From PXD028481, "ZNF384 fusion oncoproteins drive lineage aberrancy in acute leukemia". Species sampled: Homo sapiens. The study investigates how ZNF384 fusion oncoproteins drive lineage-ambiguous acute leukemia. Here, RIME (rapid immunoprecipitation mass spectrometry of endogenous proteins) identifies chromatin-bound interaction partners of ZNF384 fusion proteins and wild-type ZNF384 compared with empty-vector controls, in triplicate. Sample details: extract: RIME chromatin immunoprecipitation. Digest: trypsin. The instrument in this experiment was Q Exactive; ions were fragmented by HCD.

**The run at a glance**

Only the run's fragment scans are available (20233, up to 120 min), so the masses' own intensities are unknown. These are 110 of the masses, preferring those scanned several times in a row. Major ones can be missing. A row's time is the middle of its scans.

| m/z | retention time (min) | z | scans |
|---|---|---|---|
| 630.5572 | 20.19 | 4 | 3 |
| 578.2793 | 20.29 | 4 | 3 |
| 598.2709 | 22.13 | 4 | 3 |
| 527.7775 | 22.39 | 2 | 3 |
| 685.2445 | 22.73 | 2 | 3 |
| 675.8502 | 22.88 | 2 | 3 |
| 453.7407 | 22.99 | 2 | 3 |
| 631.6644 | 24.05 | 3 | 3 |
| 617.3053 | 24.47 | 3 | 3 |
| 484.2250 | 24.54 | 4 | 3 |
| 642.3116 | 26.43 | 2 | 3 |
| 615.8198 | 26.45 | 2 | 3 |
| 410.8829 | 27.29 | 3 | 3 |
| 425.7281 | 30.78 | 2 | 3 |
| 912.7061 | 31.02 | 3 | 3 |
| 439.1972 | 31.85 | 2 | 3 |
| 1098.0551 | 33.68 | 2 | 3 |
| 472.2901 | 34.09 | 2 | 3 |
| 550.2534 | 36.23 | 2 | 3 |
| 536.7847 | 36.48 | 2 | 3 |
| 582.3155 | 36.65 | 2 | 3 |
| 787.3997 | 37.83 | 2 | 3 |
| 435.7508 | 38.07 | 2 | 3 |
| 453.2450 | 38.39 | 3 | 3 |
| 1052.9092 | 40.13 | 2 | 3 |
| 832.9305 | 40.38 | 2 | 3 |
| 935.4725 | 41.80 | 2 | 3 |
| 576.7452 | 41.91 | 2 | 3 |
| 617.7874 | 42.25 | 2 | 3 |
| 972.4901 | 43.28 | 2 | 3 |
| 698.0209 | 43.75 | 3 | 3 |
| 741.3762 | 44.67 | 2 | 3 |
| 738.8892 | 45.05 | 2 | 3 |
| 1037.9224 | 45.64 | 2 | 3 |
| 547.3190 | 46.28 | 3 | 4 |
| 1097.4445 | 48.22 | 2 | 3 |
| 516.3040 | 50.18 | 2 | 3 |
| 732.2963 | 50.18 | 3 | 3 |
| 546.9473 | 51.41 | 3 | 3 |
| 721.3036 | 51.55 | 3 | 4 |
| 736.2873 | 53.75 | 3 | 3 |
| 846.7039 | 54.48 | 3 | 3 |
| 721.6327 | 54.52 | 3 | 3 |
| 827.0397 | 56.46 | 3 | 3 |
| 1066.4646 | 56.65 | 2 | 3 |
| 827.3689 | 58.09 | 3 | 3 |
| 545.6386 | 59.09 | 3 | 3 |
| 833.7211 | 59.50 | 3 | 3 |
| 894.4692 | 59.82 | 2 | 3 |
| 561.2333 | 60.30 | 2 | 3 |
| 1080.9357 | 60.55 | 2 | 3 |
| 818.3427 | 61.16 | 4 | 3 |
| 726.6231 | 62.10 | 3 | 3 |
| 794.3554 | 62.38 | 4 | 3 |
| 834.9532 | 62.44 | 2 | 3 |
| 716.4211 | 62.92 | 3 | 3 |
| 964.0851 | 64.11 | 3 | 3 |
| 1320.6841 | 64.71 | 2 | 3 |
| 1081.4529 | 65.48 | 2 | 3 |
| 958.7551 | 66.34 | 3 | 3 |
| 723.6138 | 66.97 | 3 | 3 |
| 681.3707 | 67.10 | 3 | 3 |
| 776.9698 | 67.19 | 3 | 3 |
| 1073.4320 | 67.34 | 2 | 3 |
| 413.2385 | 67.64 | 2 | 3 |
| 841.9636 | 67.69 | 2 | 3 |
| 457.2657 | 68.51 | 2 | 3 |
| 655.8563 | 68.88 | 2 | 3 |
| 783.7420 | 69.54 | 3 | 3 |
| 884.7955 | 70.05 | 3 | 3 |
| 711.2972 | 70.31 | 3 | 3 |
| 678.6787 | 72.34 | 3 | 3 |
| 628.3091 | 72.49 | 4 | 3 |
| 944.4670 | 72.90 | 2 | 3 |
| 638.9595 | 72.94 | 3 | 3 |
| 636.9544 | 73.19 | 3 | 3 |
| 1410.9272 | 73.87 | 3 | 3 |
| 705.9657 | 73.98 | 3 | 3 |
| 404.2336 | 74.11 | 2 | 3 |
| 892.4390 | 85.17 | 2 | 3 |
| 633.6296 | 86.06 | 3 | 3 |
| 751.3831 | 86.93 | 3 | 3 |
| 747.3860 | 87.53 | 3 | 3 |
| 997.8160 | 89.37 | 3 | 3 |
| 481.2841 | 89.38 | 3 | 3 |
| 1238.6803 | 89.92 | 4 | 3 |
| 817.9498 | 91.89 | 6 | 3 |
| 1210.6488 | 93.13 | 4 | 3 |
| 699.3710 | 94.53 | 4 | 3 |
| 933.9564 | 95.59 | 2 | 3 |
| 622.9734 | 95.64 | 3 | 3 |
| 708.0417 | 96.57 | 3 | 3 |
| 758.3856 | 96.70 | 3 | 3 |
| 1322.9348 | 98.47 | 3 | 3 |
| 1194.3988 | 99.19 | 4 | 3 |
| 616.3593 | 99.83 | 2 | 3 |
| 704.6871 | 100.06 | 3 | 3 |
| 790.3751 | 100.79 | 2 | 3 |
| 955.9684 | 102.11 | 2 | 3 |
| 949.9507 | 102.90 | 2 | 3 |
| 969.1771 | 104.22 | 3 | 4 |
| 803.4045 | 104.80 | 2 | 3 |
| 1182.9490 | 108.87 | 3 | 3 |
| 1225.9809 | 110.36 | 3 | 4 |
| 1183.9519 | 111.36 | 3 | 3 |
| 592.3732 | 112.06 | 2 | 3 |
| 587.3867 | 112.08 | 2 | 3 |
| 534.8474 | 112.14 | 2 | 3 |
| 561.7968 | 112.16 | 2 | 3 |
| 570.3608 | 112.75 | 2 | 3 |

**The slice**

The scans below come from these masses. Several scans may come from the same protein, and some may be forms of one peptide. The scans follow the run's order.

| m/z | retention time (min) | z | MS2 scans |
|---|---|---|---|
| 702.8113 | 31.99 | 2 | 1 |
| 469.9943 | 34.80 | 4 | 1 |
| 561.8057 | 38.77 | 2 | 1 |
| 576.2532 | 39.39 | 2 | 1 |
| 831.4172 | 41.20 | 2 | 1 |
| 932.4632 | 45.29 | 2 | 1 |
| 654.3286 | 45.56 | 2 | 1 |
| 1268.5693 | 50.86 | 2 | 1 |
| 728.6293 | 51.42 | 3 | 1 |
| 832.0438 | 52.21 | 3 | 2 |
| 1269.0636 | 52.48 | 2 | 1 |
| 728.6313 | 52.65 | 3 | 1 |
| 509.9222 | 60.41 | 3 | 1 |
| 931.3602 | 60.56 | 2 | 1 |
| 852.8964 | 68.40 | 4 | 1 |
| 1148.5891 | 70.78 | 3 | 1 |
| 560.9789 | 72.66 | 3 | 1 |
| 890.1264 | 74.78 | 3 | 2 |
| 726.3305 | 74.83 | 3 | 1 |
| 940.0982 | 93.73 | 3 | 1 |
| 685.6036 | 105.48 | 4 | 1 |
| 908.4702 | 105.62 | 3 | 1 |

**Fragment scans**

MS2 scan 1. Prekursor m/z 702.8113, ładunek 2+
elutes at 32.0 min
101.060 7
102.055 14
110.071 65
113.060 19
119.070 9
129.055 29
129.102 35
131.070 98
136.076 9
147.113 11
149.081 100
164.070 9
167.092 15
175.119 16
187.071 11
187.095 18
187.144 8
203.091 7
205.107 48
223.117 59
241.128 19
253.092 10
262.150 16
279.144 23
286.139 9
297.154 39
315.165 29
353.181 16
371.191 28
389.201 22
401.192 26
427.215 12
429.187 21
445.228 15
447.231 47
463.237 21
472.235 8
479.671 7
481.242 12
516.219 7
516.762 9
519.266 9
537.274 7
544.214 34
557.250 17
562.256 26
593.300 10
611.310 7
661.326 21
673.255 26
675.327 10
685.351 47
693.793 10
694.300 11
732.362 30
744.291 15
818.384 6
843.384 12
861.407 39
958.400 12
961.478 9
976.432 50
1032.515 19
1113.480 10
Leading candidate: AVDEEEEAVEER
Estimated confidence: 0.90
Next best: nothing close
From: DNA polymerase theta (POLQ, O75417)
Ions assigned: [(102.055, "imm E"), (175.119, "y1"), (286.139, "b3"), (544.214, "b5"), (673.255, "b6"), (693.793, "prec-18^2"), (694.300, "prec-17^2"), (732.362, "y6"), (843.384, "y7-18"), (861.407, "y7")]

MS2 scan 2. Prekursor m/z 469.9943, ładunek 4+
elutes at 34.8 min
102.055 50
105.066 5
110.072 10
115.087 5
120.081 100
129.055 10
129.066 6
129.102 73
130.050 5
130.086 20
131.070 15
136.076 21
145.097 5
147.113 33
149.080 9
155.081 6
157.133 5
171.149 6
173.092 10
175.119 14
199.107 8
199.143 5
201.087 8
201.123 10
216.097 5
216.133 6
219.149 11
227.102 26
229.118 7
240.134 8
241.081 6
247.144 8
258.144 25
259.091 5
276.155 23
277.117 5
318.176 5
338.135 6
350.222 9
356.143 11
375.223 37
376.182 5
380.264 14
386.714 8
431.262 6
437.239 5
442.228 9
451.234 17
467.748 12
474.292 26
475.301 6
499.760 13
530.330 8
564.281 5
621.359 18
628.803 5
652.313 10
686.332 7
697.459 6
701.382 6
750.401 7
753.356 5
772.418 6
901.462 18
Leading candidate: SKKVEEAEPEEFVVEK
Estimated confidence: 0.99
Next best: nothing close
From: Chromobox protein homolog 3 (CBX3, Q13185)
Ions assigned: [(102.055, "imm E"), (120.081, "imm F"), (129.102, "y1-18"), (130.086, "y1-17"), (147.113, "y1"), (171.149, "VV-28 internal"), (173.092, "EA-28 internal"), (199.107, "b2-17"), (199.143, "VV internal"), (201.087, "EA internal"), (201.123, "VE-28 internal"), (216.133, "b2"), (219.149, "FV-28 internal"), (227.102, "EP internal"), (229.118, "VE internal"), (241.081, "EE-18 internal"), (247.144, "FV internal"), (258.144, "b7^3"), (259.091, "EE internal"), (276.155, "y2"), (277.117, "EF internal"), (338.135, "EPE-18 internal"), (356.143, "EPE internal"), (375.223, "y3"), (386.714, "b7^2"), (442.228, "b8-18^2"), (451.234, "b8^2"), (474.292, "y4"), (499.760, "b9^2"), (564.281, "b10^2"), (621.359, "y5"), (628.803, "b11^2"), (701.382, "b6"), (750.401, "y6"), (772.418, "b7"), (901.462, "b8")]

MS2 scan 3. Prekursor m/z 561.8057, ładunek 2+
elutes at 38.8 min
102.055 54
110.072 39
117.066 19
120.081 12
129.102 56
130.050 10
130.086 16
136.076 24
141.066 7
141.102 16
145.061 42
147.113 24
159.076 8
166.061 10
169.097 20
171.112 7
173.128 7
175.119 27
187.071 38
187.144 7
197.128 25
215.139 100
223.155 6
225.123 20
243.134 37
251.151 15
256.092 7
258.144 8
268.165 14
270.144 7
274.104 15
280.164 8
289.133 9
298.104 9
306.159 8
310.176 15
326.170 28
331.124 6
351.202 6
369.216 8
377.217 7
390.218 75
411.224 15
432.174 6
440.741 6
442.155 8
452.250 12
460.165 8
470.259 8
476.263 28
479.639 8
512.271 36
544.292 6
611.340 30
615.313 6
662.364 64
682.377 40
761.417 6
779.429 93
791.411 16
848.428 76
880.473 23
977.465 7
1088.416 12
Leading candidate: ELTPAVTTYK
Estimated confidence: 0.99
Next best: nothing close
From: Immunoglobulin G-binding protein G (spg, P06654, Streptococcus sp.), a common contaminant
Ions assigned: [(102.055, "a1"), (129.102, "y1-18"), (130.086, "y1-17"), (136.076, "imm Y"), (141.102, "PA-28 internal"), (147.113, "y1"), (169.097, "PA internal"), (171.112, "AV internal"), (215.139, "a2"), (225.123, "b2-18"), (243.134, "b2"), (268.165, "PAV internal"), (270.144, "TPA internal"), (310.176, "y2"), (326.170, "b3-18"), (369.216, "TPAV internal"), (390.218, "y7^2"), (411.224, "y3"), (440.741, "y8^2"), (470.259, "PAVTT internal"), (512.271, "b5"), (611.340, "b6"), (682.377, "y6"), (761.417, "y7-18"), (779.429, "y7"), (880.473, "y8")]

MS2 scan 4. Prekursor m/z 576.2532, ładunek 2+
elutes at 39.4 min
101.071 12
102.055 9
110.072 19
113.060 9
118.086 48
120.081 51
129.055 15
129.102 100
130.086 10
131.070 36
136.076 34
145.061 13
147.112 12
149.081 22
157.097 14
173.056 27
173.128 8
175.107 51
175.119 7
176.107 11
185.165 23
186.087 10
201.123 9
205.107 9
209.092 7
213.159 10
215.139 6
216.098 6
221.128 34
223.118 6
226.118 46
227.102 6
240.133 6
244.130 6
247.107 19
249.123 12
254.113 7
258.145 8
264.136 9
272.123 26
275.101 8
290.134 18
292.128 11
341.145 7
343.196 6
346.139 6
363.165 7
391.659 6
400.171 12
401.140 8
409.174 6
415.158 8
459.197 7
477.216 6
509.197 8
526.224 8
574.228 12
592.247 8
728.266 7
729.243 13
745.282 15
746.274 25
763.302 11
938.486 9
Leading candidate: QYANDNGVDGV
Estimated confidence: 0.99
Next best: nothing close
From: Immunoglobulin G-binding protein G (spg, P06654, Streptococcus sp.), a common contaminant
Ions assigned: [(101.071, "a1"), (118.086, "y1"), (136.076, "imm Y"), (157.097, "y2-18"), (175.107, "y2"), (264.136, "a2"), (272.123, "y3-18"), (275.101, "b2-17"), (290.134, "y3"), (292.128, "b2"), (346.139, "b3-17"), (363.165, "b3"), (401.140, "NDNG internal"), (415.158, "ANDN internal"), (459.197, "b4-18"), (477.216, "b4"), (574.228, "b5-18"), (592.247, "b5"), (745.282, "b7-18"), (746.274, "b7-17"), (763.302, "b7")]

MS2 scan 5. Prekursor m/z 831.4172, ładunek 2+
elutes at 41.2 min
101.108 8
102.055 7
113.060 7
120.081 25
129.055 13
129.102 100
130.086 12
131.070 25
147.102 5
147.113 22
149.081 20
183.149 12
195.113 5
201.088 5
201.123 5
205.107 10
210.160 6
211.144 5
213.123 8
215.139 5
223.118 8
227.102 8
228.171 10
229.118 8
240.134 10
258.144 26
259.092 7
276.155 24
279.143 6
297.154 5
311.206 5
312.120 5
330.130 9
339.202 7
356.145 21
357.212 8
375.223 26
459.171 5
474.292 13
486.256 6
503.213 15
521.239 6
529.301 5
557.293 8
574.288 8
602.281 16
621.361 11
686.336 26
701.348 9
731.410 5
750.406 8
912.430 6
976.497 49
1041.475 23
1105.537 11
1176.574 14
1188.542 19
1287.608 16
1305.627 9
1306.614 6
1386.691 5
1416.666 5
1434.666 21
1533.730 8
Relative to scan 2, the neutral mass is about 215.13 Da lighter. Shared peaks include scan 2's y1, y2, y3, y4, y5 and y6. Shifted by that mass, divided by the ion's charge: scan 2's b6 to 486.256 (b4 here), b7 to 557.293 (b5 here), b8 to 686.336 (b6 here), b11^2 to 521.239 (b9^2 here).
Leading candidate: KVEEAEPEEFVVEK
Estimated confidence: 0.99
Next best: nothing close
From: Chromobox protein homolog 3 (CBX3, Q13185)
Ions assigned: [(101.108, "a1"), (102.055, "imm E"), (120.081, "imm F"), (129.102, "y1-18"), (130.086, "y1-17"), (147.113, "y1"), (201.088, "EA internal"), (201.123, "VE-28 internal"), (210.160, "b2-18"), (211.144, "b2-17"), (227.102, "EP internal"), (228.171, "b2"), (229.118, "VE internal"), (258.144, "y2-18"), (259.092, "EE internal"), (276.155, "y2"), (312.120, "EEA-18 internal"), (330.130, "EEA internal"), (339.202, "b3-18"), (356.145, "EPE internal"), (357.212, "b3"), (375.223, "y3"), (459.171, "EEAE internal"), (474.292, "y4"), (486.256, "b4"), (503.213, "PEEF internal"), (521.239, "b9^2"), (529.301, "a5"), (557.293, "b5"), (602.281, "PEEFV internal"), (621.361, "y5"), (686.336, "b6"), (701.348, "PEEFVV internal"), (750.406, "y6"), (912.430, "b8"), (976.497, "y8"), (1041.475, "b9"), (1105.537, "y9"), (1176.574, "y10"), (1188.542, "b10"), (1287.608, "b11"), (1305.627, "y11"), (1386.691, "b12"), (1416.666, "y12-18"), (1434.666, "y12"), (1533.730, "y13")]

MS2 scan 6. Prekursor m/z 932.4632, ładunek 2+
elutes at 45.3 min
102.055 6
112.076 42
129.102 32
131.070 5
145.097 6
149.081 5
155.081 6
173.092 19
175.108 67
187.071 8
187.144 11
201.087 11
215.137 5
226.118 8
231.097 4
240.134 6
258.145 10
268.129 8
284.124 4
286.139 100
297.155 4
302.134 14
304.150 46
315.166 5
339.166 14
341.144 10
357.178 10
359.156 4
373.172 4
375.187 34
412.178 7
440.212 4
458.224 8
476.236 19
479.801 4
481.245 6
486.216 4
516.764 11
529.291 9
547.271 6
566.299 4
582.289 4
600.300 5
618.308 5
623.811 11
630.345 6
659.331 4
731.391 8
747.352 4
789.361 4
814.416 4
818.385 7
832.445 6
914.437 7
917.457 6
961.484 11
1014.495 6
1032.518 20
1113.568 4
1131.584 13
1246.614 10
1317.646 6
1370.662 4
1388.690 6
Leading candidate: no peptide assigned

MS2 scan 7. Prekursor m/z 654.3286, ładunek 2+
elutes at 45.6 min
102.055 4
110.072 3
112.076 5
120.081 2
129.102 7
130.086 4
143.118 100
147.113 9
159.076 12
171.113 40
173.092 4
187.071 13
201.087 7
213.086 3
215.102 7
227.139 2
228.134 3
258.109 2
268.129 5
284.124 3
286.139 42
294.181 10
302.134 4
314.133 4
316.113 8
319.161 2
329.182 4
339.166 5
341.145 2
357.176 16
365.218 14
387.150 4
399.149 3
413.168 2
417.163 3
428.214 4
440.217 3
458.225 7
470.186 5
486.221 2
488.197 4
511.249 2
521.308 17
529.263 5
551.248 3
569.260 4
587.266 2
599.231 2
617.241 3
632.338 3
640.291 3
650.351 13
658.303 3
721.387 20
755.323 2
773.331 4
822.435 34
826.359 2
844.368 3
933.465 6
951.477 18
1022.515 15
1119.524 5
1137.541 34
Leading candidate: AVDAETAEK[Formyl]AFK
Estimated confidence: 0.90
Next best: nothing close
From: Immunoglobulin G-binding protein G (spg, P06654, Streptococcus sp.), a common contaminant
Ions assigned: [(102.055, "imm E"), (120.081, "imm F"), (129.102, "y1-18"), (130.086, "y1-17"), (143.118, "a2"), (147.113, "y1"), (159.076, "DA-28 internal"), (171.113, "b2"), (173.092, "TA internal"), (187.071, "DA internal"), (201.087, "AE internal"), (215.102, "VD internal"), (228.134, "K[Formyl]A internal"), (268.129, "b3-18"), (284.124, "AET-18 internal"), (286.139, "b3"), (294.181, "y2"), (302.134, "AET internal"), (316.113, "DAE internal"), (329.182, "a4"), (339.166, "b4-18"), (357.176, "b4"), (365.218, "y3"), (417.163, "DAET internal"), (428.214, "AEK[Formyl]A internal"), (458.225, "a5"), (486.221, "b5"), (521.308, "y4"), (569.260, "b6-18"), (587.266, "b6"), (632.338, "y5-18"), (640.291, "b7-18"), (650.351, "y5"), (658.303, "b7"), (721.387, "y6"), (822.435, "y7"), (933.465, "y8-18"), (951.477, "y8"), (1022.515, "y9"), (1119.524, "y10-18"), (1137.541, "y10")]

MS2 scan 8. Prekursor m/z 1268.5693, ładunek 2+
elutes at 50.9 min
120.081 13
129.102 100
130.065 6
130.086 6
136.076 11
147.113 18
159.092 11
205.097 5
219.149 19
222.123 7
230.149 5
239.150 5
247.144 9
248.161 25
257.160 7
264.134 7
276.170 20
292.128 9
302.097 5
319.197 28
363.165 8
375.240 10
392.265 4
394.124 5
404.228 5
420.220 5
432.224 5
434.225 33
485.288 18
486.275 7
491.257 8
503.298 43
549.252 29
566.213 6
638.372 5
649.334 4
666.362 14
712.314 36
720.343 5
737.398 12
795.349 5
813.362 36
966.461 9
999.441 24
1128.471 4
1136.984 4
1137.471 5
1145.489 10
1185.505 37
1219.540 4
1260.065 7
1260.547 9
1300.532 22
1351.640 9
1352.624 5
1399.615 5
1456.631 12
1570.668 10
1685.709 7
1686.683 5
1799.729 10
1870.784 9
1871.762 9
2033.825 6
Leading candidate: VFKQYANDNGVDGEWTYDDATK
Estimated confidence: 0.99
Next best: nothing close
From: Immunoglobulin G-binding protein G (spg, P06654, Streptococcus sp.), a common contaminant
Ions assigned: [(120.081, "imm F"), (129.102, "y1-18"), (130.086, "y1-17"), (136.076, "imm Y"), (147.113, "y1"), (159.092, "imm W"), (219.149, "a2"), (230.149, "y2-18"), (247.144, "b2"), (248.161, "y2"), (257.160, "KQ internal"), (264.134, "QY-28 internal"), (276.170, "FK internal"), (292.128, "QY internal"), (302.097, "DGE internal"), (319.197, "y3"), (363.165, "QYA internal"), (375.240, "b3"), (394.124, "YDD internal"), (404.228, "FKQ internal"), (434.225, "y4"), (485.288, "b4-18"), (486.275, "b4-17"), (503.298, "b4"), (549.252, "y5"), (649.334, "b5-17"), (666.362, "b5"), (712.314, "y6"), (737.398, "b6"), (795.349, "y7-18"), (813.362, "y7"), (966.461, "b8"), (999.441, "y8"), (1136.984, "y20-17^2"), (1145.489, "y20^2"), (1185.505, "y10"), (1260.065, "prec-17^2"), (1300.532, "y11"), (1351.640, "b12"), (1399.615, "y12"), (1456.631, "y13"), (1570.668, "y14"), (1799.729, "y16"), (1870.784, "y17"), (2033.825, "y18")]

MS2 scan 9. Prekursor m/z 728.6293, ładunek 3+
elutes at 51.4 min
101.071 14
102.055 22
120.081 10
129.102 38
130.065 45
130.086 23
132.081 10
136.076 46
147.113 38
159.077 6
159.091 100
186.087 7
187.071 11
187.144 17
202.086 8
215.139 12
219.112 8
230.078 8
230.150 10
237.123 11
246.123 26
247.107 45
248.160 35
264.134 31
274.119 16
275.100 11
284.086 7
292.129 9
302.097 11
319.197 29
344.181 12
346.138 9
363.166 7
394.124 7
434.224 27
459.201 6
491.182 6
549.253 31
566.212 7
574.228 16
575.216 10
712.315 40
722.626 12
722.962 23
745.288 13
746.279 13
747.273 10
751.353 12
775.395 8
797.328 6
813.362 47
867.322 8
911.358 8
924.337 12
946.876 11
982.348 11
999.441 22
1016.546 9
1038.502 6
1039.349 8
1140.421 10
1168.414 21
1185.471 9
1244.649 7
Compared with scan 8, this peptide measures about 352.26 Da lighter. The peaks in common include scan 8's y1, y2, y3, y4, y5, y6, y7 and y8.
Leading candidate: QYANDNGVDGEWTYDDATK with a sodium ion in place of a proton (+21.982 Da); the site is not settled
Estimated confidence: 0.90
Next best: nothing close
From: Immunoglobulin G-binding protein G (spg, P06654, Streptococcus sp.), a common contaminant
Ions assigned: [(101.071, "a1"), (129.102, "y1-18"), (130.086, "y1-17"), (136.076, "imm Y"), (147.113, "y1"), (159.077, "DA-28 internal"), (159.091, "imm W"), (186.087, "AN internal"), (187.071, "DA internal"), (230.078, "ND internal"), (230.150, "y2-18"), (248.160, "y2"), (264.134, "a2"), (274.119, "b2-18"), (275.100, "b2-17"), (292.129, "b2"), (302.097, "DDA internal"), (319.197, "y3"), (346.138, "b3-17"), (363.166, "b3"), (394.124, "YDD internal"), (434.224, "y4"), (459.201, "b4-18"), (549.253, "y5"), (574.228, "b5-18"), (712.315, "y6"), (722.626, "prec-18^3"), (722.962, "prec-18^3 isotope"), (745.288, "b7-18"), (746.279, "b7-17"), (813.362, "y7"), (911.358, "y16^2"), (946.876, "y17^2"), (999.441, "y8"), (1168.414, "b11-17")]

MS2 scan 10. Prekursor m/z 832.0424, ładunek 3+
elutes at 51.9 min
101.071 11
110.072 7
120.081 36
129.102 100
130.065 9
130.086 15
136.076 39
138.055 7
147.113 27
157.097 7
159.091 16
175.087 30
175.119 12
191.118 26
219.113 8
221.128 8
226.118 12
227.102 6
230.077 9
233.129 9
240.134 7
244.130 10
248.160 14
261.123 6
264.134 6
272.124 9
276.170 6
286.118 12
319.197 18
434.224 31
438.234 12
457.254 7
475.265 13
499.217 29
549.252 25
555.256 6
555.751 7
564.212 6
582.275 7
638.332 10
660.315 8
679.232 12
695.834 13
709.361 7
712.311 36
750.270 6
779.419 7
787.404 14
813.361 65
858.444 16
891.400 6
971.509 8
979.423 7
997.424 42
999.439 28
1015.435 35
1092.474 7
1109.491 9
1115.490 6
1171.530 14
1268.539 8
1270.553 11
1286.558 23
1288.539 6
Leading candidate: AFKQYANDNGVDGVW[Oxidation]TYDDATK
Estimated confidence: 0.75
Next best: anything else (0.25)
From: Immunoglobulin G-binding protein G (spg, P06654, Streptococcus sp.), a common contaminant, if the peptide is right
Ions assigned: [(101.071, "imm Q"), (120.081, "imm F"), (129.102, "y1-18"), (130.086, "y1-17"), (136.076, "imm Y"), (147.113, "y1"), (157.097, "GV internal"), (159.091, "imm W"), (191.118, "a2"), (219.113, "b2"), (230.077, "ND internal"), (248.160, "y2"), (272.124, "GVD internal"), (276.170, "FK internal"), (319.197, "y3"), (434.224, "y4"), (457.254, "b4-18"), (475.265, "b4"), (499.217, "y8-18^2"), (549.252, "y5"), (555.256, "b10^2"), (638.332, "b5"), (709.361, "b6"), (712.311, "y6"), (813.361, "y7"), (997.424, "y8-18"), (1015.435, "y8"), (1092.474, "b10-17"), (1109.491, "b10"), (1171.530, "y10"), (1268.539, "y11-18"), (1286.558, "y11")]

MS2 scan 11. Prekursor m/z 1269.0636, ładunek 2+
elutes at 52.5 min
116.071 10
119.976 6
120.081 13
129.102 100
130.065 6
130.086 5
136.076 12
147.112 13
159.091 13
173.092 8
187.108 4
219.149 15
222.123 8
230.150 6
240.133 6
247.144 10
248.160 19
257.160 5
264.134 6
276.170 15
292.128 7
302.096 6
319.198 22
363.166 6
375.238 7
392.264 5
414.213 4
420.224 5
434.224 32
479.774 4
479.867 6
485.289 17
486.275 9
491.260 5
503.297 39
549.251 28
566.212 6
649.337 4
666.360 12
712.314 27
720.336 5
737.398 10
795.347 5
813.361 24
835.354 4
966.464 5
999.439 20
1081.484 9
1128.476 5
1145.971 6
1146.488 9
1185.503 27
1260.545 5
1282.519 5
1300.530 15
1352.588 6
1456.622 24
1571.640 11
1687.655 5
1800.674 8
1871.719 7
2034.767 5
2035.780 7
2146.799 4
Against scan 8, the neutral mass is about 0.99 Da heavier. Recurring here: scan 8's y4, y5, y6, y7, y8, y10, y11 and y13. Shifted by that mass: that scan's y14 to 1571.640.
Leading candidate: VFKQYANDN[Deamidated]GVDGEWTYDDATK
Estimated confidence: 0.99
Next best: nothing close
From: Immunoglobulin G-binding protein G (spg, P06654, Streptococcus sp.), a common contaminant
Ions assigned: [(120.081, "imm F"), (129.102, "y1-18"), (130.086, "y1-17"), (136.076, "imm Y"), (147.112, "y1"), (159.091, "imm W"), (173.092, "AT internal"), (219.149, "a2"), (230.150, "y2-18"), (247.144, "b2"), (248.160, "y2"), (257.160, "KQ internal"), (264.134, "QY-28 internal"), (276.170, "FK internal"), (292.128, "QY internal"), (302.096, "DGE internal"), (319.198, "y3"), (363.166, "QYA internal"), (375.238, "b3"), (420.224, "KQY internal"), (434.224, "y4"), (485.289, "b4-18"), (486.275, "b4-17"), (491.260, "KQYA internal"), (503.297, "b4"), (549.251, "y5"), (649.337, "b5-17"), (666.360, "b5"), (712.314, "y6"), (737.398, "b6"), (795.347, "y7-18"), (813.361, "y7"), (966.464, "b8"), (999.439, "y8"), (1081.484, "b9"), (1128.476, "y9"), (1185.503, "y10"), (1260.545, "prec-17^2"), (1282.519, "y11-18"), (1300.530, "y11"), (1456.622, "y13"), (1571.640, "y14")]

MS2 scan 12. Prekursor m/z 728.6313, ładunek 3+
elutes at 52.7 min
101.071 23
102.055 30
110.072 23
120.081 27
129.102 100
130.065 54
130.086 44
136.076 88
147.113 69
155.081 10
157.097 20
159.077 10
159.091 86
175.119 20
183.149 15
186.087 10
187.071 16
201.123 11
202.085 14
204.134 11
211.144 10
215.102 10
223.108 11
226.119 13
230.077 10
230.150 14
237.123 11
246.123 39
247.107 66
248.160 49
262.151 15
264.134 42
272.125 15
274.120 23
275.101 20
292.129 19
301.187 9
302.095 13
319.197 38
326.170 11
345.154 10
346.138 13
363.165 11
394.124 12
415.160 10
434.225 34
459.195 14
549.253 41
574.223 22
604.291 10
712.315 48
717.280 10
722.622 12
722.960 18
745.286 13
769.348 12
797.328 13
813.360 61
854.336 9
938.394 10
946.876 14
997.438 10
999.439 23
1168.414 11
The same precursor as scan 9. A modification may sit on another residue here, which would move the fragments between the two sites. Recurring here: scan 9's y2, y3, y4, y5, y6, y7, y8 and y17^2.
Leading candidate: QYANDNGVDGEWTYDDATK with a sodium ion in place of a proton (+21.982 Da); the site is not settled
Estimated confidence: 0.90
Next best: nothing close
From: Immunoglobulin G-binding protein G (spg, P06654, Streptococcus sp.), a common contaminant
Ions assigned: [(101.071, "a1"), (102.055, "imm E"), (129.102, "y1-18"), (130.086, "y1-17"), (136.076, "imm Y"), (147.113, "y1"), (157.097, "GV internal"), (159.077, "GE-28 internal"), (159.091, "imm W"), (186.087, "AN internal"), (187.071, "GE internal"), (230.077, "ND internal"), (230.150, "y2-18"), (248.160, "y2"), (264.134, "a2"), (274.120, "b2-18"), (275.101, "b2-17"), (292.129, "b2"), (301.187, "y3-18"), (302.095, "DDA internal"), (319.197, "y3"), (345.154, "b3-18"), (346.138, "b3-17"), (363.165, "b3"), (394.124, "YDD internal"), (434.225, "y4"), (459.195, "b4-18"), (549.253, "y5"), (574.223, "b5-18"), (712.315, "y6"), (722.622, "prec-18^3"), (722.960, "prec-17^3"), (745.286, "b7-18"), (813.360, "y7"), (854.336, "y15^2"), (946.876, "y17^2"), (999.439, "y8"), (1168.414, "b11-17")]

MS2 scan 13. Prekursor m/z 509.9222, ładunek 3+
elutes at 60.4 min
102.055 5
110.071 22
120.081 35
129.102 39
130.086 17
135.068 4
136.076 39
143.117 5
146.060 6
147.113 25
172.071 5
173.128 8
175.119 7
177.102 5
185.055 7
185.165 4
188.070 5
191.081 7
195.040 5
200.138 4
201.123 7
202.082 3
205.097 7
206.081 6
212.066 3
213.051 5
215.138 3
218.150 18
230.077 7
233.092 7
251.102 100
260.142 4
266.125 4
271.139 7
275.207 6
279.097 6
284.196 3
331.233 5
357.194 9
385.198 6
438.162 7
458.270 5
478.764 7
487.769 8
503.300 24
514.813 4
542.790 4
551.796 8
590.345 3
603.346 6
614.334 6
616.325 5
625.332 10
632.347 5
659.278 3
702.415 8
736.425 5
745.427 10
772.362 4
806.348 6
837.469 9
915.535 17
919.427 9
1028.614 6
Leading candidate: DYFGAHTYELLAK
Estimated confidence: 0.90
Next best: KASDDLEHENNKK (0.05)
More than one sequence is compatible with the scan.
From: 6-phosphogluconate dehydrogenase, decarboxylating (PGD, P52209)
Ions assigned (best match): [(102.055, "imm E"), (110.071, "imm H"), (120.081, "imm F"), (129.102, "y1-18"), (130.086, "y1-17"), (136.076, "imm Y"), (147.113, "y1"), (177.102, "FG-28 internal"), (200.138, "y2-18"), (201.123, "y2-17"), (205.097, "FG internal"), (218.150, "y2"), (251.102, "a2"), (266.125, "GAH internal"), (279.097, "b2"), (331.233, "y3"), (478.764, "y8-18^2"), (487.769, "y8^2"), (542.790, "y10-18^2"), (551.796, "y10^2"), (616.325, "y11-18^2"), (625.332, "y11^2"), (736.425, "y6"), (837.469, "y7")]
Apparently also in the isolation window: DNNGVIGLLEPMKK, 3+, precursor 509.95. Ions: b2 230.077, y2 275.207, y4 503.300, y5 632.347, y6 745.427, y8 915.535, y9 1028.614

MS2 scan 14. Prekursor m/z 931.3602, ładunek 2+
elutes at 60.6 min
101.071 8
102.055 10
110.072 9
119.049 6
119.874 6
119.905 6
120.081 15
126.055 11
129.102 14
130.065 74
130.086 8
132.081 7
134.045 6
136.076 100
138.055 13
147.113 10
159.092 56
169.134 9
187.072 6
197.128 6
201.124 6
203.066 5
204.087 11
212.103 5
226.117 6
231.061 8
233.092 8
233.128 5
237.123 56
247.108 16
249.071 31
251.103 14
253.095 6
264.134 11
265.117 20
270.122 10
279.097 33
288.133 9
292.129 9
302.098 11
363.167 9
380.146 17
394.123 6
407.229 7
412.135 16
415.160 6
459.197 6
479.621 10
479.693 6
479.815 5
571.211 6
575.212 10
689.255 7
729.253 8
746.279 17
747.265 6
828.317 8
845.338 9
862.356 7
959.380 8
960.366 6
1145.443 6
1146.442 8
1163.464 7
Leading candidate: QYANDNGVDGEWTYDD
Estimated confidence: 0.99
Next best: nothing close
From: Immunoglobulin G-binding protein G (spg, P06654, Streptococcus sp.), a common contaminant
Ions assigned: [(101.071, "a1"), (102.055, "imm E"), (134.045, "y1"), (136.076, "imm Y"), (159.092, "imm W"), (187.072, "GE internal"), (231.061, "y2-18"), (237.123, "TY-28 internal"), (247.108, "TY-18 internal"), (249.071, "y2"), (251.103, "YD-28 internal"), (264.134, "a2"), (265.117, "TY internal"), (270.122, "WT-18 internal"), (279.097, "YD internal"), (288.133, "WT internal"), (292.129, "b2"), (302.098, "DGE internal"), (363.167, "b3"), (380.146, "TYD internal"), (394.123, "y3-18"), (412.135, "y3"), (415.160, "ANDN internal"), (459.197, "b4-18"), (575.212, "b5-17"), (689.255, "b6-17"), (746.279, "b7-17"), (845.338, "b8-17"), (959.380, "b9-18"), (960.366, "b9-17"), (1145.443, "b11-18"), (1146.442, "b11-17"), (1163.464, "b11")]

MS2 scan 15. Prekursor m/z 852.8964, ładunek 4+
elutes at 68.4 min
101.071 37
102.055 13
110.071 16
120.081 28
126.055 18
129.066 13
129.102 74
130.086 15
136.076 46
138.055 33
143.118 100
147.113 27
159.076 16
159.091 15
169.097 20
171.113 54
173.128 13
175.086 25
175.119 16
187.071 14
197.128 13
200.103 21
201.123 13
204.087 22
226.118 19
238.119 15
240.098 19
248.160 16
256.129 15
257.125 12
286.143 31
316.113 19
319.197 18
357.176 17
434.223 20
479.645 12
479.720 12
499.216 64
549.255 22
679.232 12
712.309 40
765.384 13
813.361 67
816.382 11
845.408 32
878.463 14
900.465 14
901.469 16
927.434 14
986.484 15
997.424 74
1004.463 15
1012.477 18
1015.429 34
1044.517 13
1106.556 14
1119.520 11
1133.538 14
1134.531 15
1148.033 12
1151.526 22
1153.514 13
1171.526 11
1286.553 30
Against scan 7, the neutral mass is about 2100.91 Da heavier. Recurring here: scan 7's b2, b3, b4 and y1.
Leading candidate: AVDAETAEKAFKQYANDNGVDGVW[Oxidation]TYDDATK
Estimated confidence: 0.90
Next best: nothing close
From: Immunoglobulin G-binding protein G (spg, P06654, Streptococcus sp.), a common contaminant
Ions assigned: [(101.071, "imm Q"), (102.055, "imm E"), (120.081, "imm F"), (129.102, "y1-18"), (130.086, "y1-17"), (136.076, "imm Y"), (143.118, "a2"), (147.113, "y1"), (159.076, "DA-28 internal"), (159.091, "imm W"), (171.113, "b2"), (187.071, "DA internal"), (248.160, "y2"), (286.143, "b3"), (316.113, "DAE internal"), (319.197, "y3"), (357.176, "b4"), (434.223, "y4"), (499.216, "y8-18^2"), (549.255, "y5"), (712.309, "y6"), (813.361, "y7"), (986.484, "b10"), (997.424, "y8-18"), (1012.477, "b19^2"), (1015.429, "y8"), (1119.520, "b21^2"), (1133.538, "b11"), (1148.033, "b22^2"), (1153.514, "y10-18"), (1171.526, "y10"), (1286.553, "y11")]

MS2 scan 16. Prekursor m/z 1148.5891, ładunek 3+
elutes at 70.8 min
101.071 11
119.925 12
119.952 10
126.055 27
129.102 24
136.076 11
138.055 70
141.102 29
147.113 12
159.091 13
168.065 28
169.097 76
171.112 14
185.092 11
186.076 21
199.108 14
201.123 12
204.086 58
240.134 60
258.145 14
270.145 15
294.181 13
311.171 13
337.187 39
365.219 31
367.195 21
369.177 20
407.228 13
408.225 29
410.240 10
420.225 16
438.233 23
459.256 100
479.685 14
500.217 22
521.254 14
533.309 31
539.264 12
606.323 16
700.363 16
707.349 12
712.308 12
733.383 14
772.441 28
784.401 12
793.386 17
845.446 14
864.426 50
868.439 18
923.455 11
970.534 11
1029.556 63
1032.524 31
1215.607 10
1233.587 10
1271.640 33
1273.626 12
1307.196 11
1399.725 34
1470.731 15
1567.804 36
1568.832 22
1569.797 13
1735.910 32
Leading candidate: MPEAAPPVAPAPAAPTPAAPAPAPSWPLSSSVPSQK
Estimated confidence: 0.90
Next best: nothing close
From: Cellular tumor antigen p53 (TP53, P04637)
Ions assigned: [(101.071, "imm Q"), (129.102, "y1-18"), (147.113, "y1"), (159.091, "imm W"), (240.134, "AAP internal"), (258.145, "y2-17"), (270.145, "APT internal"), (294.181, "PPV internal"), (311.171, "APAA internal"), (337.187, "AAPP internal"), (365.219, "APPV internal"), (367.195, "APTP internal"), (369.177, "PEAA internal"), (408.225, "PAPAA internal"), (438.233, "PAAPT internal"), (459.256, "y4"), (500.217, "b5"), (533.309, "PPVAPA internal"), (539.264, "PAPSW internal"), (700.363, "y13^2"), (784.401, "y15^2"), (793.386, "b8"), (864.426, "b9"), (868.439, "y17^2"), (1029.556, "y10"), (1032.524, "b11"), (1271.640, "b14"), (1399.725, "y13"), (1567.804, "y15"), (1735.910, "y17")]

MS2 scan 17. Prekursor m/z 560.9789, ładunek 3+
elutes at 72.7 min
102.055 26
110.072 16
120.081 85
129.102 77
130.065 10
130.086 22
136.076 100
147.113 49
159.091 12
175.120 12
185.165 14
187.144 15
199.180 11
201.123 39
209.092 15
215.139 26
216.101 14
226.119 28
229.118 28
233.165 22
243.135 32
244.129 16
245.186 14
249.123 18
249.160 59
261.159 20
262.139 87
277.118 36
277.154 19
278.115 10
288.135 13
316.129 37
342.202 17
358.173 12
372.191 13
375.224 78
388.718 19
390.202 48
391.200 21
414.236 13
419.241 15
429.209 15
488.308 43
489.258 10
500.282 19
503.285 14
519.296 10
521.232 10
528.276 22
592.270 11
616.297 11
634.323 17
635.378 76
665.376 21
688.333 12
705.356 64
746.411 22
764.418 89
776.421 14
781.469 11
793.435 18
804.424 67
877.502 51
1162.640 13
Leading candidate: LYNKDAVIEFLLDK
Estimated confidence: 0.99
Next best: nothing close
From: Replication termination factor 2 (RTF2, Q9BY42)
Ions assigned: [(102.055, "imm E"), (120.081, "imm F"), (129.102, "y1-18"), (130.086, "y1-17"), (136.076, "imm Y"), (147.113, "y1"), (201.123, "LD-28 internal"), (215.139, "IE-28 internal"), (229.118, "LD internal"), (233.165, "FL-28 internal"), (243.135, "IE internal"), (244.129, "y2-18"), (249.123, "EF-28 internal"), (249.160, "a2"), (261.159, "FL internal"), (262.139, "y2"), (277.118, "EF internal"), (277.154, "b2"), (278.115, "YN internal"), (342.202, "VIE internal"), (358.173, "NKD internal"), (372.191, "IEF-18 internal"), (375.224, "y3"), (390.202, "IEF internal"), (391.200, "b3"), (414.236, "KDAV internal"), (429.209, "NKDA internal"), (488.308, "y4"), (503.285, "IEFL internal"), (519.296, "b4"), (521.232, "YNKD internal"), (634.323, "b5"), (635.378, "y5"), (688.333, "b6-17"), (705.356, "b6"), (746.411, "y6-18"), (764.418, "y6"), (804.424, "b7"), (877.502, "y7"), (1162.640, "y10")]

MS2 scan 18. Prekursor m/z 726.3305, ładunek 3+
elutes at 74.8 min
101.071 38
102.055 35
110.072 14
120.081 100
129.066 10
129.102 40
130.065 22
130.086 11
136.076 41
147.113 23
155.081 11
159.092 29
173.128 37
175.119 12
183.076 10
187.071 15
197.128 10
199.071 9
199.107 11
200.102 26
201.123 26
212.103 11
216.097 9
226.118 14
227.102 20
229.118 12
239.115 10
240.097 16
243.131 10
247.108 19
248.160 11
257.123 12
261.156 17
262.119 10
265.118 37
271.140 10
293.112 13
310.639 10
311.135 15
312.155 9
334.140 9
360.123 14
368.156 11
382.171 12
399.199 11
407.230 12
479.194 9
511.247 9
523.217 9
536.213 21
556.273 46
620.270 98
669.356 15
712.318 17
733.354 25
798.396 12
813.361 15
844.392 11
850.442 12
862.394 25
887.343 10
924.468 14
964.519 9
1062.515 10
Leading candidate: EYFGGFGEVESIELPM[Oxidation]DNK
Estimated confidence: 0.99
Next best: nothing close
From: Heterogeneous nuclear ribonucleoprotein D0 (HNRNPD, Q14103)
Ions assigned: [(102.055, "a1"), (120.081, "imm F"), (129.102, "y1-18"), (130.086, "y1-17"), (136.076, "imm Y"), (147.113, "y1"), (173.128, "SI-28 internal"), (187.071, "GE internal"), (201.123, "SI internal"), (229.118, "EV internal"), (261.156, "y2"), (262.119, "FGG internal"), (265.118, "a2"), (293.112, "b2"), (310.639, "y5^2"), (334.140, "FGE internal"), (360.123, "PM[Oxidation]D internal"), (479.194, "b4-18"), (523.217, "y4"), (536.213, "b5-18"), (556.273, "y5-64"), (620.270, "y5"), (669.356, "y6-64"), (733.354, "y6"), (798.396, "y7-64"), (844.392, "y7-18"), (862.394, "y7"), (1062.515, "y9")]

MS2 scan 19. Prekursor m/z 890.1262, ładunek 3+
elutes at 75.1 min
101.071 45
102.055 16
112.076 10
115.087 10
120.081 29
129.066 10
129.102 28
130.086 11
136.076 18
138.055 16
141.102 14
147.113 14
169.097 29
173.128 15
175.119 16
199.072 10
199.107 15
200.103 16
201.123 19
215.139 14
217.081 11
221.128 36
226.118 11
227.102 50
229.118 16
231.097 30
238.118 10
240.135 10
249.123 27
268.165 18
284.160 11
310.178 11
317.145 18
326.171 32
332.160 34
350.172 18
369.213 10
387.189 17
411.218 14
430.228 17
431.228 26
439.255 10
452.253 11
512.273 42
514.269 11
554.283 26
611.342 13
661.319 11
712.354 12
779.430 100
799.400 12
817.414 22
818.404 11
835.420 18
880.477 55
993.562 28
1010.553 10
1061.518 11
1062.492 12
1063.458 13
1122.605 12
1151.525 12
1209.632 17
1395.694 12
Against scan 3, the neutral mass is about 1545.76 Da heavier. Recurring here: scan 3's y1, y2, y3, y7 and y8.
Leading candidate: TFTVTEK[Formyl]PEVIDASELTPAVTTYK
Estimated confidence: 0.90
Next best: nothing close
From: Immunoglobulin G-binding protein G (spg, P06654, Streptococcus sp.), a common contaminant
Ions assigned: [(102.055, "imm E"), (120.081, "imm F"), (129.102, "y1-18"), (130.086, "y1-17"), (136.076, "imm Y"), (141.102, "PA-28 internal"), (147.113, "y1"), (169.097, "PA internal"), (173.128, "TV-28 internal"), (199.072, "SE-18 internal"), (199.107, "TP internal"), (201.123, "TV internal"), (215.139, "LT internal"), (217.081, "SE internal"), (221.128, "a2"), (227.102, "PE internal"), (229.118, "EV internal"), (231.097, "TE internal"), (249.123, "b2"), (268.165, "PAV internal"), (310.178, "y2"), (326.171, "PEV internal"), (332.160, "b3-18"), (350.172, "b3"), (369.213, "TPAV internal"), (387.189, "TEK[Formyl] internal"), (411.218, "y3"), (431.228, "b4-18"), (439.255, "PEVI internal"), (512.273, "y4"), (554.283, "PEVID internal"), (611.342, "y5"), (661.319, "b6-18"), (779.430, "y7"), (817.414, "b7-18"), (835.420, "b7"), (880.477, "y8"), (993.562, "y9"), (1061.518, "b9"), (1122.605, "y10"), (1209.632, "y11"), (1395.694, "y13")]

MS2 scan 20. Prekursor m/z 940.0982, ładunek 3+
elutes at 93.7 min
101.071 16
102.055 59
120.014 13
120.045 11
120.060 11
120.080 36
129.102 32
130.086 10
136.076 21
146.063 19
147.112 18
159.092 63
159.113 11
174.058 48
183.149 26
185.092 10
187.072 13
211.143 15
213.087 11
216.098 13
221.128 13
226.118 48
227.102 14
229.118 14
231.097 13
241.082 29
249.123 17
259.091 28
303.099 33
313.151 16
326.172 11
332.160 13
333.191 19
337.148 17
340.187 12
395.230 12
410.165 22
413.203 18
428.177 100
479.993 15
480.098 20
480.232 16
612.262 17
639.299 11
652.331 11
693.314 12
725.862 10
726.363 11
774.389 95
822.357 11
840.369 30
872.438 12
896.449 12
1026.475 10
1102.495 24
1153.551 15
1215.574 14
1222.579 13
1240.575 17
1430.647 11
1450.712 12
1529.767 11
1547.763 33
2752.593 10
Leading candidate: [Acetyl]-MEEPQSDPSVEPPLSQETFSDLWK
Estimated confidence: 0.90
Next best: nothing close
From: Cellular tumor antigen p53 (TP53, P04637)
Ions assigned: [(101.071, "imm Q"), (102.055, "imm E"), (120.080, "imm F"), (129.102, "y1-18"), (130.086, "y1-17"), (146.063, "a1"), (147.112, "y1"), (159.092, "imm W"), (174.058, "b1"), (303.099, "b2"), (313.151, "PQS internal"), (326.172, "VEP internal"), (333.191, "y2"), (395.230, "PPLS internal"), (413.203, "PSVE internal"), (428.177, "PQSD internal"), (612.262, "PQSDPS internal"), (652.331, "PPLSQE internal"), (725.862, "y12^2"), (726.363, "y12^2 isotope"), (774.389, "y13^2"), (896.449, "y7"), (1153.551, "y9"), (1222.579, "y10-18"), (1240.575, "y10"), (1450.712, "y12"), (1529.767, "y13-18"), (1547.763, "y13")]

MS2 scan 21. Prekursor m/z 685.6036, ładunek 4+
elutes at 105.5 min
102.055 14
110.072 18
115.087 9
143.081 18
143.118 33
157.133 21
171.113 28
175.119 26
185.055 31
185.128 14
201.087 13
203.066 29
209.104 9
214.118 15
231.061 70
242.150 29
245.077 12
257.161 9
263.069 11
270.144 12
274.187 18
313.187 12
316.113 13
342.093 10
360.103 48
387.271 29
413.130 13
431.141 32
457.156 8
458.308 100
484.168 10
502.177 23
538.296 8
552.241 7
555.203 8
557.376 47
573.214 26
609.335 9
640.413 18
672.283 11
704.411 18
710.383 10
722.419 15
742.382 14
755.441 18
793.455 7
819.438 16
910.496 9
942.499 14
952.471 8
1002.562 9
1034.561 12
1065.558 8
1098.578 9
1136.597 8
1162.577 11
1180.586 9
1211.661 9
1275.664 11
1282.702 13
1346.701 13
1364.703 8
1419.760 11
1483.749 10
Leading candidate: DDEAAAVALSSLIHALDDLDM[Oxidation]VAIVR
Estimated confidence: 0.99
Next best: nothing close
From: X-ray repair cross-complementing protein 5 (XRCC5, P13010)
Ions assigned: [(102.055, "imm E"), (110.072, "imm H"), (115.087, "AA-28 internal"), (143.081, "AA internal"), (143.118, "AV-28 internal"), (157.133, "AL-28 internal"), (171.113, "AV internal"), (175.119, "y1"), (185.128, "AL internal"), (201.087, "EA internal"), (203.066, "a2"), (209.104, "HA internal"), (214.118, "AAA internal"), (231.061, "b2"), (242.150, "AAV internal"), (245.077, "DE internal"), (257.161, "y2-17"), (263.069, "DM[Oxidation] internal"), (274.187, "y2"), (313.187, "AAAV internal"), (316.113, "DEA internal"), (342.093, "b3-18"), (360.103, "b3"), (387.271, "y3"), (413.130, "b4-18"), (431.141, "b4"), (458.308, "y4"), (484.168, "b5-18"), (502.177, "b5"), (555.203, "b6-18"), (557.376, "y5"), (573.214, "b6"), (640.413, "y6-64"), (672.283, "b7"), (704.411, "y6"), (710.383, "y13-64^2"), (742.382, "y13^2"), (755.441, "y7-64"), (819.438, "y7"), (910.496, "y17-64^2"), (942.499, "y17^2"), (1002.562, "y19-64^2"), (1034.561, "y19^2"), (1098.578, "y10-64"), (1162.577, "y10"), (1211.661, "y11-64"), (1275.664, "y11"), (1282.702, "y12-64"), (1346.701, "y12"), (1419.760, "y13-64"), (1483.749, "y13")]

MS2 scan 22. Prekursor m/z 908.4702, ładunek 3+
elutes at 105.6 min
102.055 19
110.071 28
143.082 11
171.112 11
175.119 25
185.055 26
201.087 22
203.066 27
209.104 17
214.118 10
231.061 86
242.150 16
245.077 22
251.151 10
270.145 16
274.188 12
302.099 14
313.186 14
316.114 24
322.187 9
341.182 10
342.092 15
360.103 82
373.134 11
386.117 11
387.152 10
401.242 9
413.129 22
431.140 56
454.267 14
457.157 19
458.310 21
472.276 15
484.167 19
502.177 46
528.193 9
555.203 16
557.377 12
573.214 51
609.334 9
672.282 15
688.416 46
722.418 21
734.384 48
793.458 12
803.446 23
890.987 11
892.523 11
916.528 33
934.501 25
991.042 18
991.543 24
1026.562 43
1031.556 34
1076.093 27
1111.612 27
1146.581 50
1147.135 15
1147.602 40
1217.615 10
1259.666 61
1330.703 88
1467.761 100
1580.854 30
Relative to scan 21, the neutral mass is about 16.00 Da lighter. Shared peaks include that scan's b4, b5, b6, b7, y1, y2, y4 and y5. Shifted by that mass: scan 21's y6 to 688.416, y7 to 803.446, y10 to 1146.581, y11 to 1259.666, y12 to 1330.703.
Leading candidate: DDEAAAVALSSLIHALDDLDMVAIVR
Estimated confidence: 0.99
Next best: nothing close
From: X-ray repair cross-complementing protein 5 (XRCC5, P13010)
Ions assigned: [(102.055, "imm E"), (110.071, "imm H"), (143.082, "AA internal"), (171.112, "AV internal"), (175.119, "y1"), (201.087, "EA internal"), (203.066, "a2"), (209.104, "HA internal"), (214.118, "AAA internal"), (231.061, "b2"), (242.150, "AAV internal"), (245.077, "DE internal"), (251.151, "IH internal"), (274.188, "y2"), (313.186, "AAAV internal"), (316.114, "DEA internal"), (322.187, "IHA internal"), (342.092, "b3-18"), (360.103, "b3"), (387.152, "DEAA internal"), (401.242, "LSSL internal"), (413.129, "b4-18"), (431.140, "b4"), (458.310, "y4"), (484.167, "b5-18"), (502.177, "b5"), (555.203, "b6-18"), (557.377, "y5"), (573.214, "b6"), (672.282, "b7"), (688.416, "y6"), (734.384, "y13^2"), (803.446, "y7"), (890.987, "y16^2"), (916.528, "y8"), (934.501, "y17^2"), (991.042, "y18^2"), (991.543, "y18^2 isotope"), (1026.562, "y19^2"), (1031.556, "y9"), (1076.093, "y20^2"), (1111.612, "y21^2"), (1146.581, "y10"), (1147.135, "y22^2"), (1259.666, "y11"), (1330.703, "y12"), (1467.761, "y13"), (1580.854, "y14")]

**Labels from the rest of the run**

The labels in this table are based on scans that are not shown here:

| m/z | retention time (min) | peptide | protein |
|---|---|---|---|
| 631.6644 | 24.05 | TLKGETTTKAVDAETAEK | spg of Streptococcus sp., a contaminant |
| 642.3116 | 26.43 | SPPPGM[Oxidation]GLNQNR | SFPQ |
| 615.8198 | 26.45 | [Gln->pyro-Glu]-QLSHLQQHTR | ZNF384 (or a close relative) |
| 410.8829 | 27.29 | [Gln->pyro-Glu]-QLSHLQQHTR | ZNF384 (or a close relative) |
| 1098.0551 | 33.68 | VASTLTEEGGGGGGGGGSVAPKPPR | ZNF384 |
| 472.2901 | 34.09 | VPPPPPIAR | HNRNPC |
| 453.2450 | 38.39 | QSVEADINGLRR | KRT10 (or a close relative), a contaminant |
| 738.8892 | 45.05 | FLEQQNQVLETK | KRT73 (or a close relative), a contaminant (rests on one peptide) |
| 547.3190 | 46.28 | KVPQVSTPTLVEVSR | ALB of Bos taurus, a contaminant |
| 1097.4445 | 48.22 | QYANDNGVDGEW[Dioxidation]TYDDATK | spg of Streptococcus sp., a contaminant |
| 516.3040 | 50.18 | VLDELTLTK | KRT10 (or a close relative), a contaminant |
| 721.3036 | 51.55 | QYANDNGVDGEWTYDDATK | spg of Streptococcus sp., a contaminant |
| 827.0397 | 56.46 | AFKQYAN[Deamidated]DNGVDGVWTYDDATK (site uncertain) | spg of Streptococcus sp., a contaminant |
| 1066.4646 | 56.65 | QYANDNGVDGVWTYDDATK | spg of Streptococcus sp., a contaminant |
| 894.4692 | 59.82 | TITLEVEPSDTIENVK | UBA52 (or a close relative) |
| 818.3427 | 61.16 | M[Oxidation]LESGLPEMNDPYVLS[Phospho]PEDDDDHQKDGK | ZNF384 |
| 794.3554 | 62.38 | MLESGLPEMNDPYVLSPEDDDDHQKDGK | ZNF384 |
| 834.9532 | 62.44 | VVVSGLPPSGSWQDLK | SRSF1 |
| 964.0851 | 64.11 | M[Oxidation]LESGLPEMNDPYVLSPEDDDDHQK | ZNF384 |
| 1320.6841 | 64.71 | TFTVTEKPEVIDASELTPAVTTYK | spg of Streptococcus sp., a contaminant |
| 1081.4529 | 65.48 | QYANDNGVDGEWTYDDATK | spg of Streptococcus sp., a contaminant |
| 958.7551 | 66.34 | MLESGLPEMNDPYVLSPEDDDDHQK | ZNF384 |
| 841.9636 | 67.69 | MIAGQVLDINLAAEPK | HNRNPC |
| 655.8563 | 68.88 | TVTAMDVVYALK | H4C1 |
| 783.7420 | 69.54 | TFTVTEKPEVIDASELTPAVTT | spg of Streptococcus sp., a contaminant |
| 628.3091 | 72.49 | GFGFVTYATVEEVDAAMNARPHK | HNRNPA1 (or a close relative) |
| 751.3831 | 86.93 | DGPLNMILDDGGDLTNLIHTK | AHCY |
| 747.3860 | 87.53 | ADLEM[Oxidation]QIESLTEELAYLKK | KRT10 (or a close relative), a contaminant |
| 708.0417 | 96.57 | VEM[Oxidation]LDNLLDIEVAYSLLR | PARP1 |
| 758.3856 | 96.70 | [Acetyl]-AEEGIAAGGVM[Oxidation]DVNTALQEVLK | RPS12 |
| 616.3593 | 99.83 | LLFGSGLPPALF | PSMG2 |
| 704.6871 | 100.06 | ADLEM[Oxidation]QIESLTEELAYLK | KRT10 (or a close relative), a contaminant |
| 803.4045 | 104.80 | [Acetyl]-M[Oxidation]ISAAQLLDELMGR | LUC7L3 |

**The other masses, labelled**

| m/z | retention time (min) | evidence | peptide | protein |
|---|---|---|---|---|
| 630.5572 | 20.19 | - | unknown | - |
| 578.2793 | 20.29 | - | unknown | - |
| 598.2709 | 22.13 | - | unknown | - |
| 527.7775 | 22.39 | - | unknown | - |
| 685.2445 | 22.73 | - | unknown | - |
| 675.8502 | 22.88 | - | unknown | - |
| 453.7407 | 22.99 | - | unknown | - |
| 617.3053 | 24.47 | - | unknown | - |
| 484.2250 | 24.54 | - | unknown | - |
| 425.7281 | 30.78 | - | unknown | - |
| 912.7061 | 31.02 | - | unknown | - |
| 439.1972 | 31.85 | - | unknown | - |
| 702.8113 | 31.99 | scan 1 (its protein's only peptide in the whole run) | AVDEEEEAVEER | POLQ (rests on one peptide) |
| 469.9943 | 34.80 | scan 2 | SKKVEEAEPEEFVVEK | CBX3 |
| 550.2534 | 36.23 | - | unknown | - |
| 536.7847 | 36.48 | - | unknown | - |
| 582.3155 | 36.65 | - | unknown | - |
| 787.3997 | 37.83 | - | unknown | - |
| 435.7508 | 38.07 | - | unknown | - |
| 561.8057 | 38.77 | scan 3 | ELTPAVTTYK | spg of Streptococcus sp., a contaminant |
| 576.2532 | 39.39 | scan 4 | QYANDNGVDGV | spg of Streptococcus sp., a contaminant |
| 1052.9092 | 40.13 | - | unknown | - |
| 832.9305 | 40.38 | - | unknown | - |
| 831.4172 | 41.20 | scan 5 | KVEEAEPEEFVVEK | CBX3 |
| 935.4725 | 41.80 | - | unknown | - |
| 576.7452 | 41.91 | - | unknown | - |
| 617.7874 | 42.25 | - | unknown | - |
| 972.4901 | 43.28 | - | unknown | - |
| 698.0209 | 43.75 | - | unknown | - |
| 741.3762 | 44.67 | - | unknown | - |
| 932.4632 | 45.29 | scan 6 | unknown | - |
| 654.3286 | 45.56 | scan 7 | AVDAETAEK[Formyl]AFK | spg of Streptococcus sp., a contaminant |
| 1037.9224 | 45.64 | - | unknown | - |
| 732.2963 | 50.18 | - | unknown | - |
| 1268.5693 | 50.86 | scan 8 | VFKQYANDNGVDGEWTYDDATK | spg of Streptococcus sp., a contaminant |
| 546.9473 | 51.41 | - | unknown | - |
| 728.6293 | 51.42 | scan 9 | QYANDNGVDGEWTYDDATK, carrying a sodium ion in place of a proton (+21.982 Da) at an undetermined site | spg of Streptococcus sp., a contaminant |
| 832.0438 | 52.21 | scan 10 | AFKQYANDNGVDGVW[Oxidation]TYDDATK (uncertain) | spg of Streptococcus sp., a contaminant, if the peptide is right |
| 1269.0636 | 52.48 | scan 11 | VFKQYANDN[Deamidated]GVDGEWTYDDATK | spg of Streptococcus sp., a contaminant |
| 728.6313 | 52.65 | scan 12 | QYANDNGVDGEWTYDDATK plus a sodium ion in place of a proton (+21.982 Da), site not determined | spg of Streptococcus sp., a contaminant |
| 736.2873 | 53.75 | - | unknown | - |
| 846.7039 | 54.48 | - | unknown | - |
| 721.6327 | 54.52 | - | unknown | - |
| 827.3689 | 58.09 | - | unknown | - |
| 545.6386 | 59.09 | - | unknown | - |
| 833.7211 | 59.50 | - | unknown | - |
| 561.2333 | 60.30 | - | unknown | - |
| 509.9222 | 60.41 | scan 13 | DYFGAHTYELLAK | PGD |
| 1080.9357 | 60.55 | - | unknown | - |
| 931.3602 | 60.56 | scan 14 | QYANDNGVDGEWTYDD | spg of Streptococcus sp., a contaminant |
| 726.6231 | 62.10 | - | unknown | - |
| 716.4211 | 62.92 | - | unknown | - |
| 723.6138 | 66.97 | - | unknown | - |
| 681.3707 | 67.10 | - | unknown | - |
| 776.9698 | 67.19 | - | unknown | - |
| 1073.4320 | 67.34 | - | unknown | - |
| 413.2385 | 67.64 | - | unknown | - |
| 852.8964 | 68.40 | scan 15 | AVDAETAEKAFKQYANDNGVDGVW[Oxidation]TYDDATK | spg of Streptococcus sp., a contaminant |
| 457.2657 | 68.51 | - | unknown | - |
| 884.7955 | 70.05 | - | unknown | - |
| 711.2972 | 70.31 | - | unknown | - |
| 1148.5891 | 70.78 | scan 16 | MPEAAPPVAPAPAAPTPAAPAPAPSWPLSSSVPSQK | TP53 |
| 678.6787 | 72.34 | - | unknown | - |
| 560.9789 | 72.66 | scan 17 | LYNKDAVIEFLLDK | RTF2 |
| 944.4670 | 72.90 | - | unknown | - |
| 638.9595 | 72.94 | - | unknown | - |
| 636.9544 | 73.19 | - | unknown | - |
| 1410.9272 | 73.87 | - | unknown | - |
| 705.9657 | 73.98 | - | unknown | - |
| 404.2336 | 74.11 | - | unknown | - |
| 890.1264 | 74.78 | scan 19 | TFTVTEK[Formyl]PEVIDASELTPAVTTYK | spg of Streptococcus sp., a contaminant |
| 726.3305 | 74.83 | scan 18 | EYFGGFGEVESIELPM[Oxidation]DNK | HNRNPD |
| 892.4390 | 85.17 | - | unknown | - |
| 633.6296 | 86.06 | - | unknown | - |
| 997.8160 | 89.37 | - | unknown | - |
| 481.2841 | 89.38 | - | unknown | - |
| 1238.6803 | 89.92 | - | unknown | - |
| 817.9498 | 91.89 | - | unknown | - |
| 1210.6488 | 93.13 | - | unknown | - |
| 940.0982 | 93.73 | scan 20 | [Acetyl]-MEEPQSDPSVEPPLSQETFSDLWK | TP53 |
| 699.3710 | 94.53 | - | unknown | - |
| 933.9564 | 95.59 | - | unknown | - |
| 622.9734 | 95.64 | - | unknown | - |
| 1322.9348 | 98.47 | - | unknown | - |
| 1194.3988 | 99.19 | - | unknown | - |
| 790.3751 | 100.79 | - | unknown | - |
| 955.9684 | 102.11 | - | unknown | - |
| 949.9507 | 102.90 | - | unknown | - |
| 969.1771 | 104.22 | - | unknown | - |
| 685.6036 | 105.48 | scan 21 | DDEAAAVALSSLIHALDDLDM[Oxidation]VAIVR | XRCC5 |
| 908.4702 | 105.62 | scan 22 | DDEAAAVALSSLIHALDDLDMVAIVR | XRCC5 |
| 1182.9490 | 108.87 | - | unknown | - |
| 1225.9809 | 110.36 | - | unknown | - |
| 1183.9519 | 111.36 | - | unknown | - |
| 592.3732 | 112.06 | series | probably an ethoxylated polymer, one of a series 44.026 Da apart in neutral mass | - |
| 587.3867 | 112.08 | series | probably an ethoxylated polymer, one of a series 44.026 Da apart in neutral mass | - |
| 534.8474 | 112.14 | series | probably an ethoxylated polymer, one of a series 44.026 Da apart in neutral mass | - |
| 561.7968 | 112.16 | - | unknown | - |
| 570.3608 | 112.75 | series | probably an ethoxylated polymer, one of a series 44.026 Da apart in neutral mass | - |

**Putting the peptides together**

- Scans 2 and 5: 2 peptides of Chromobox protein homolog 3 (CBX3, Q13185). These scans cover residues 19-34 of its 183 residues.
- Scans 3, 4, 7, 8, 9, 11, 12, 14, 15 and 19: 8 peptides of Immunoglobulin G-binding protein G (spg, P06654, Streptococcus sp.), a common contaminant. These scans cover residues 255-300 and 316-346 of its 448 residues. Scan 10 may belong here too.
- Scans 16 and 20: 2 peptides of Cellular tumor antigen p53 (TP53, P04637). These scans cover residues 1-24 and 66-101 of its 393 residues.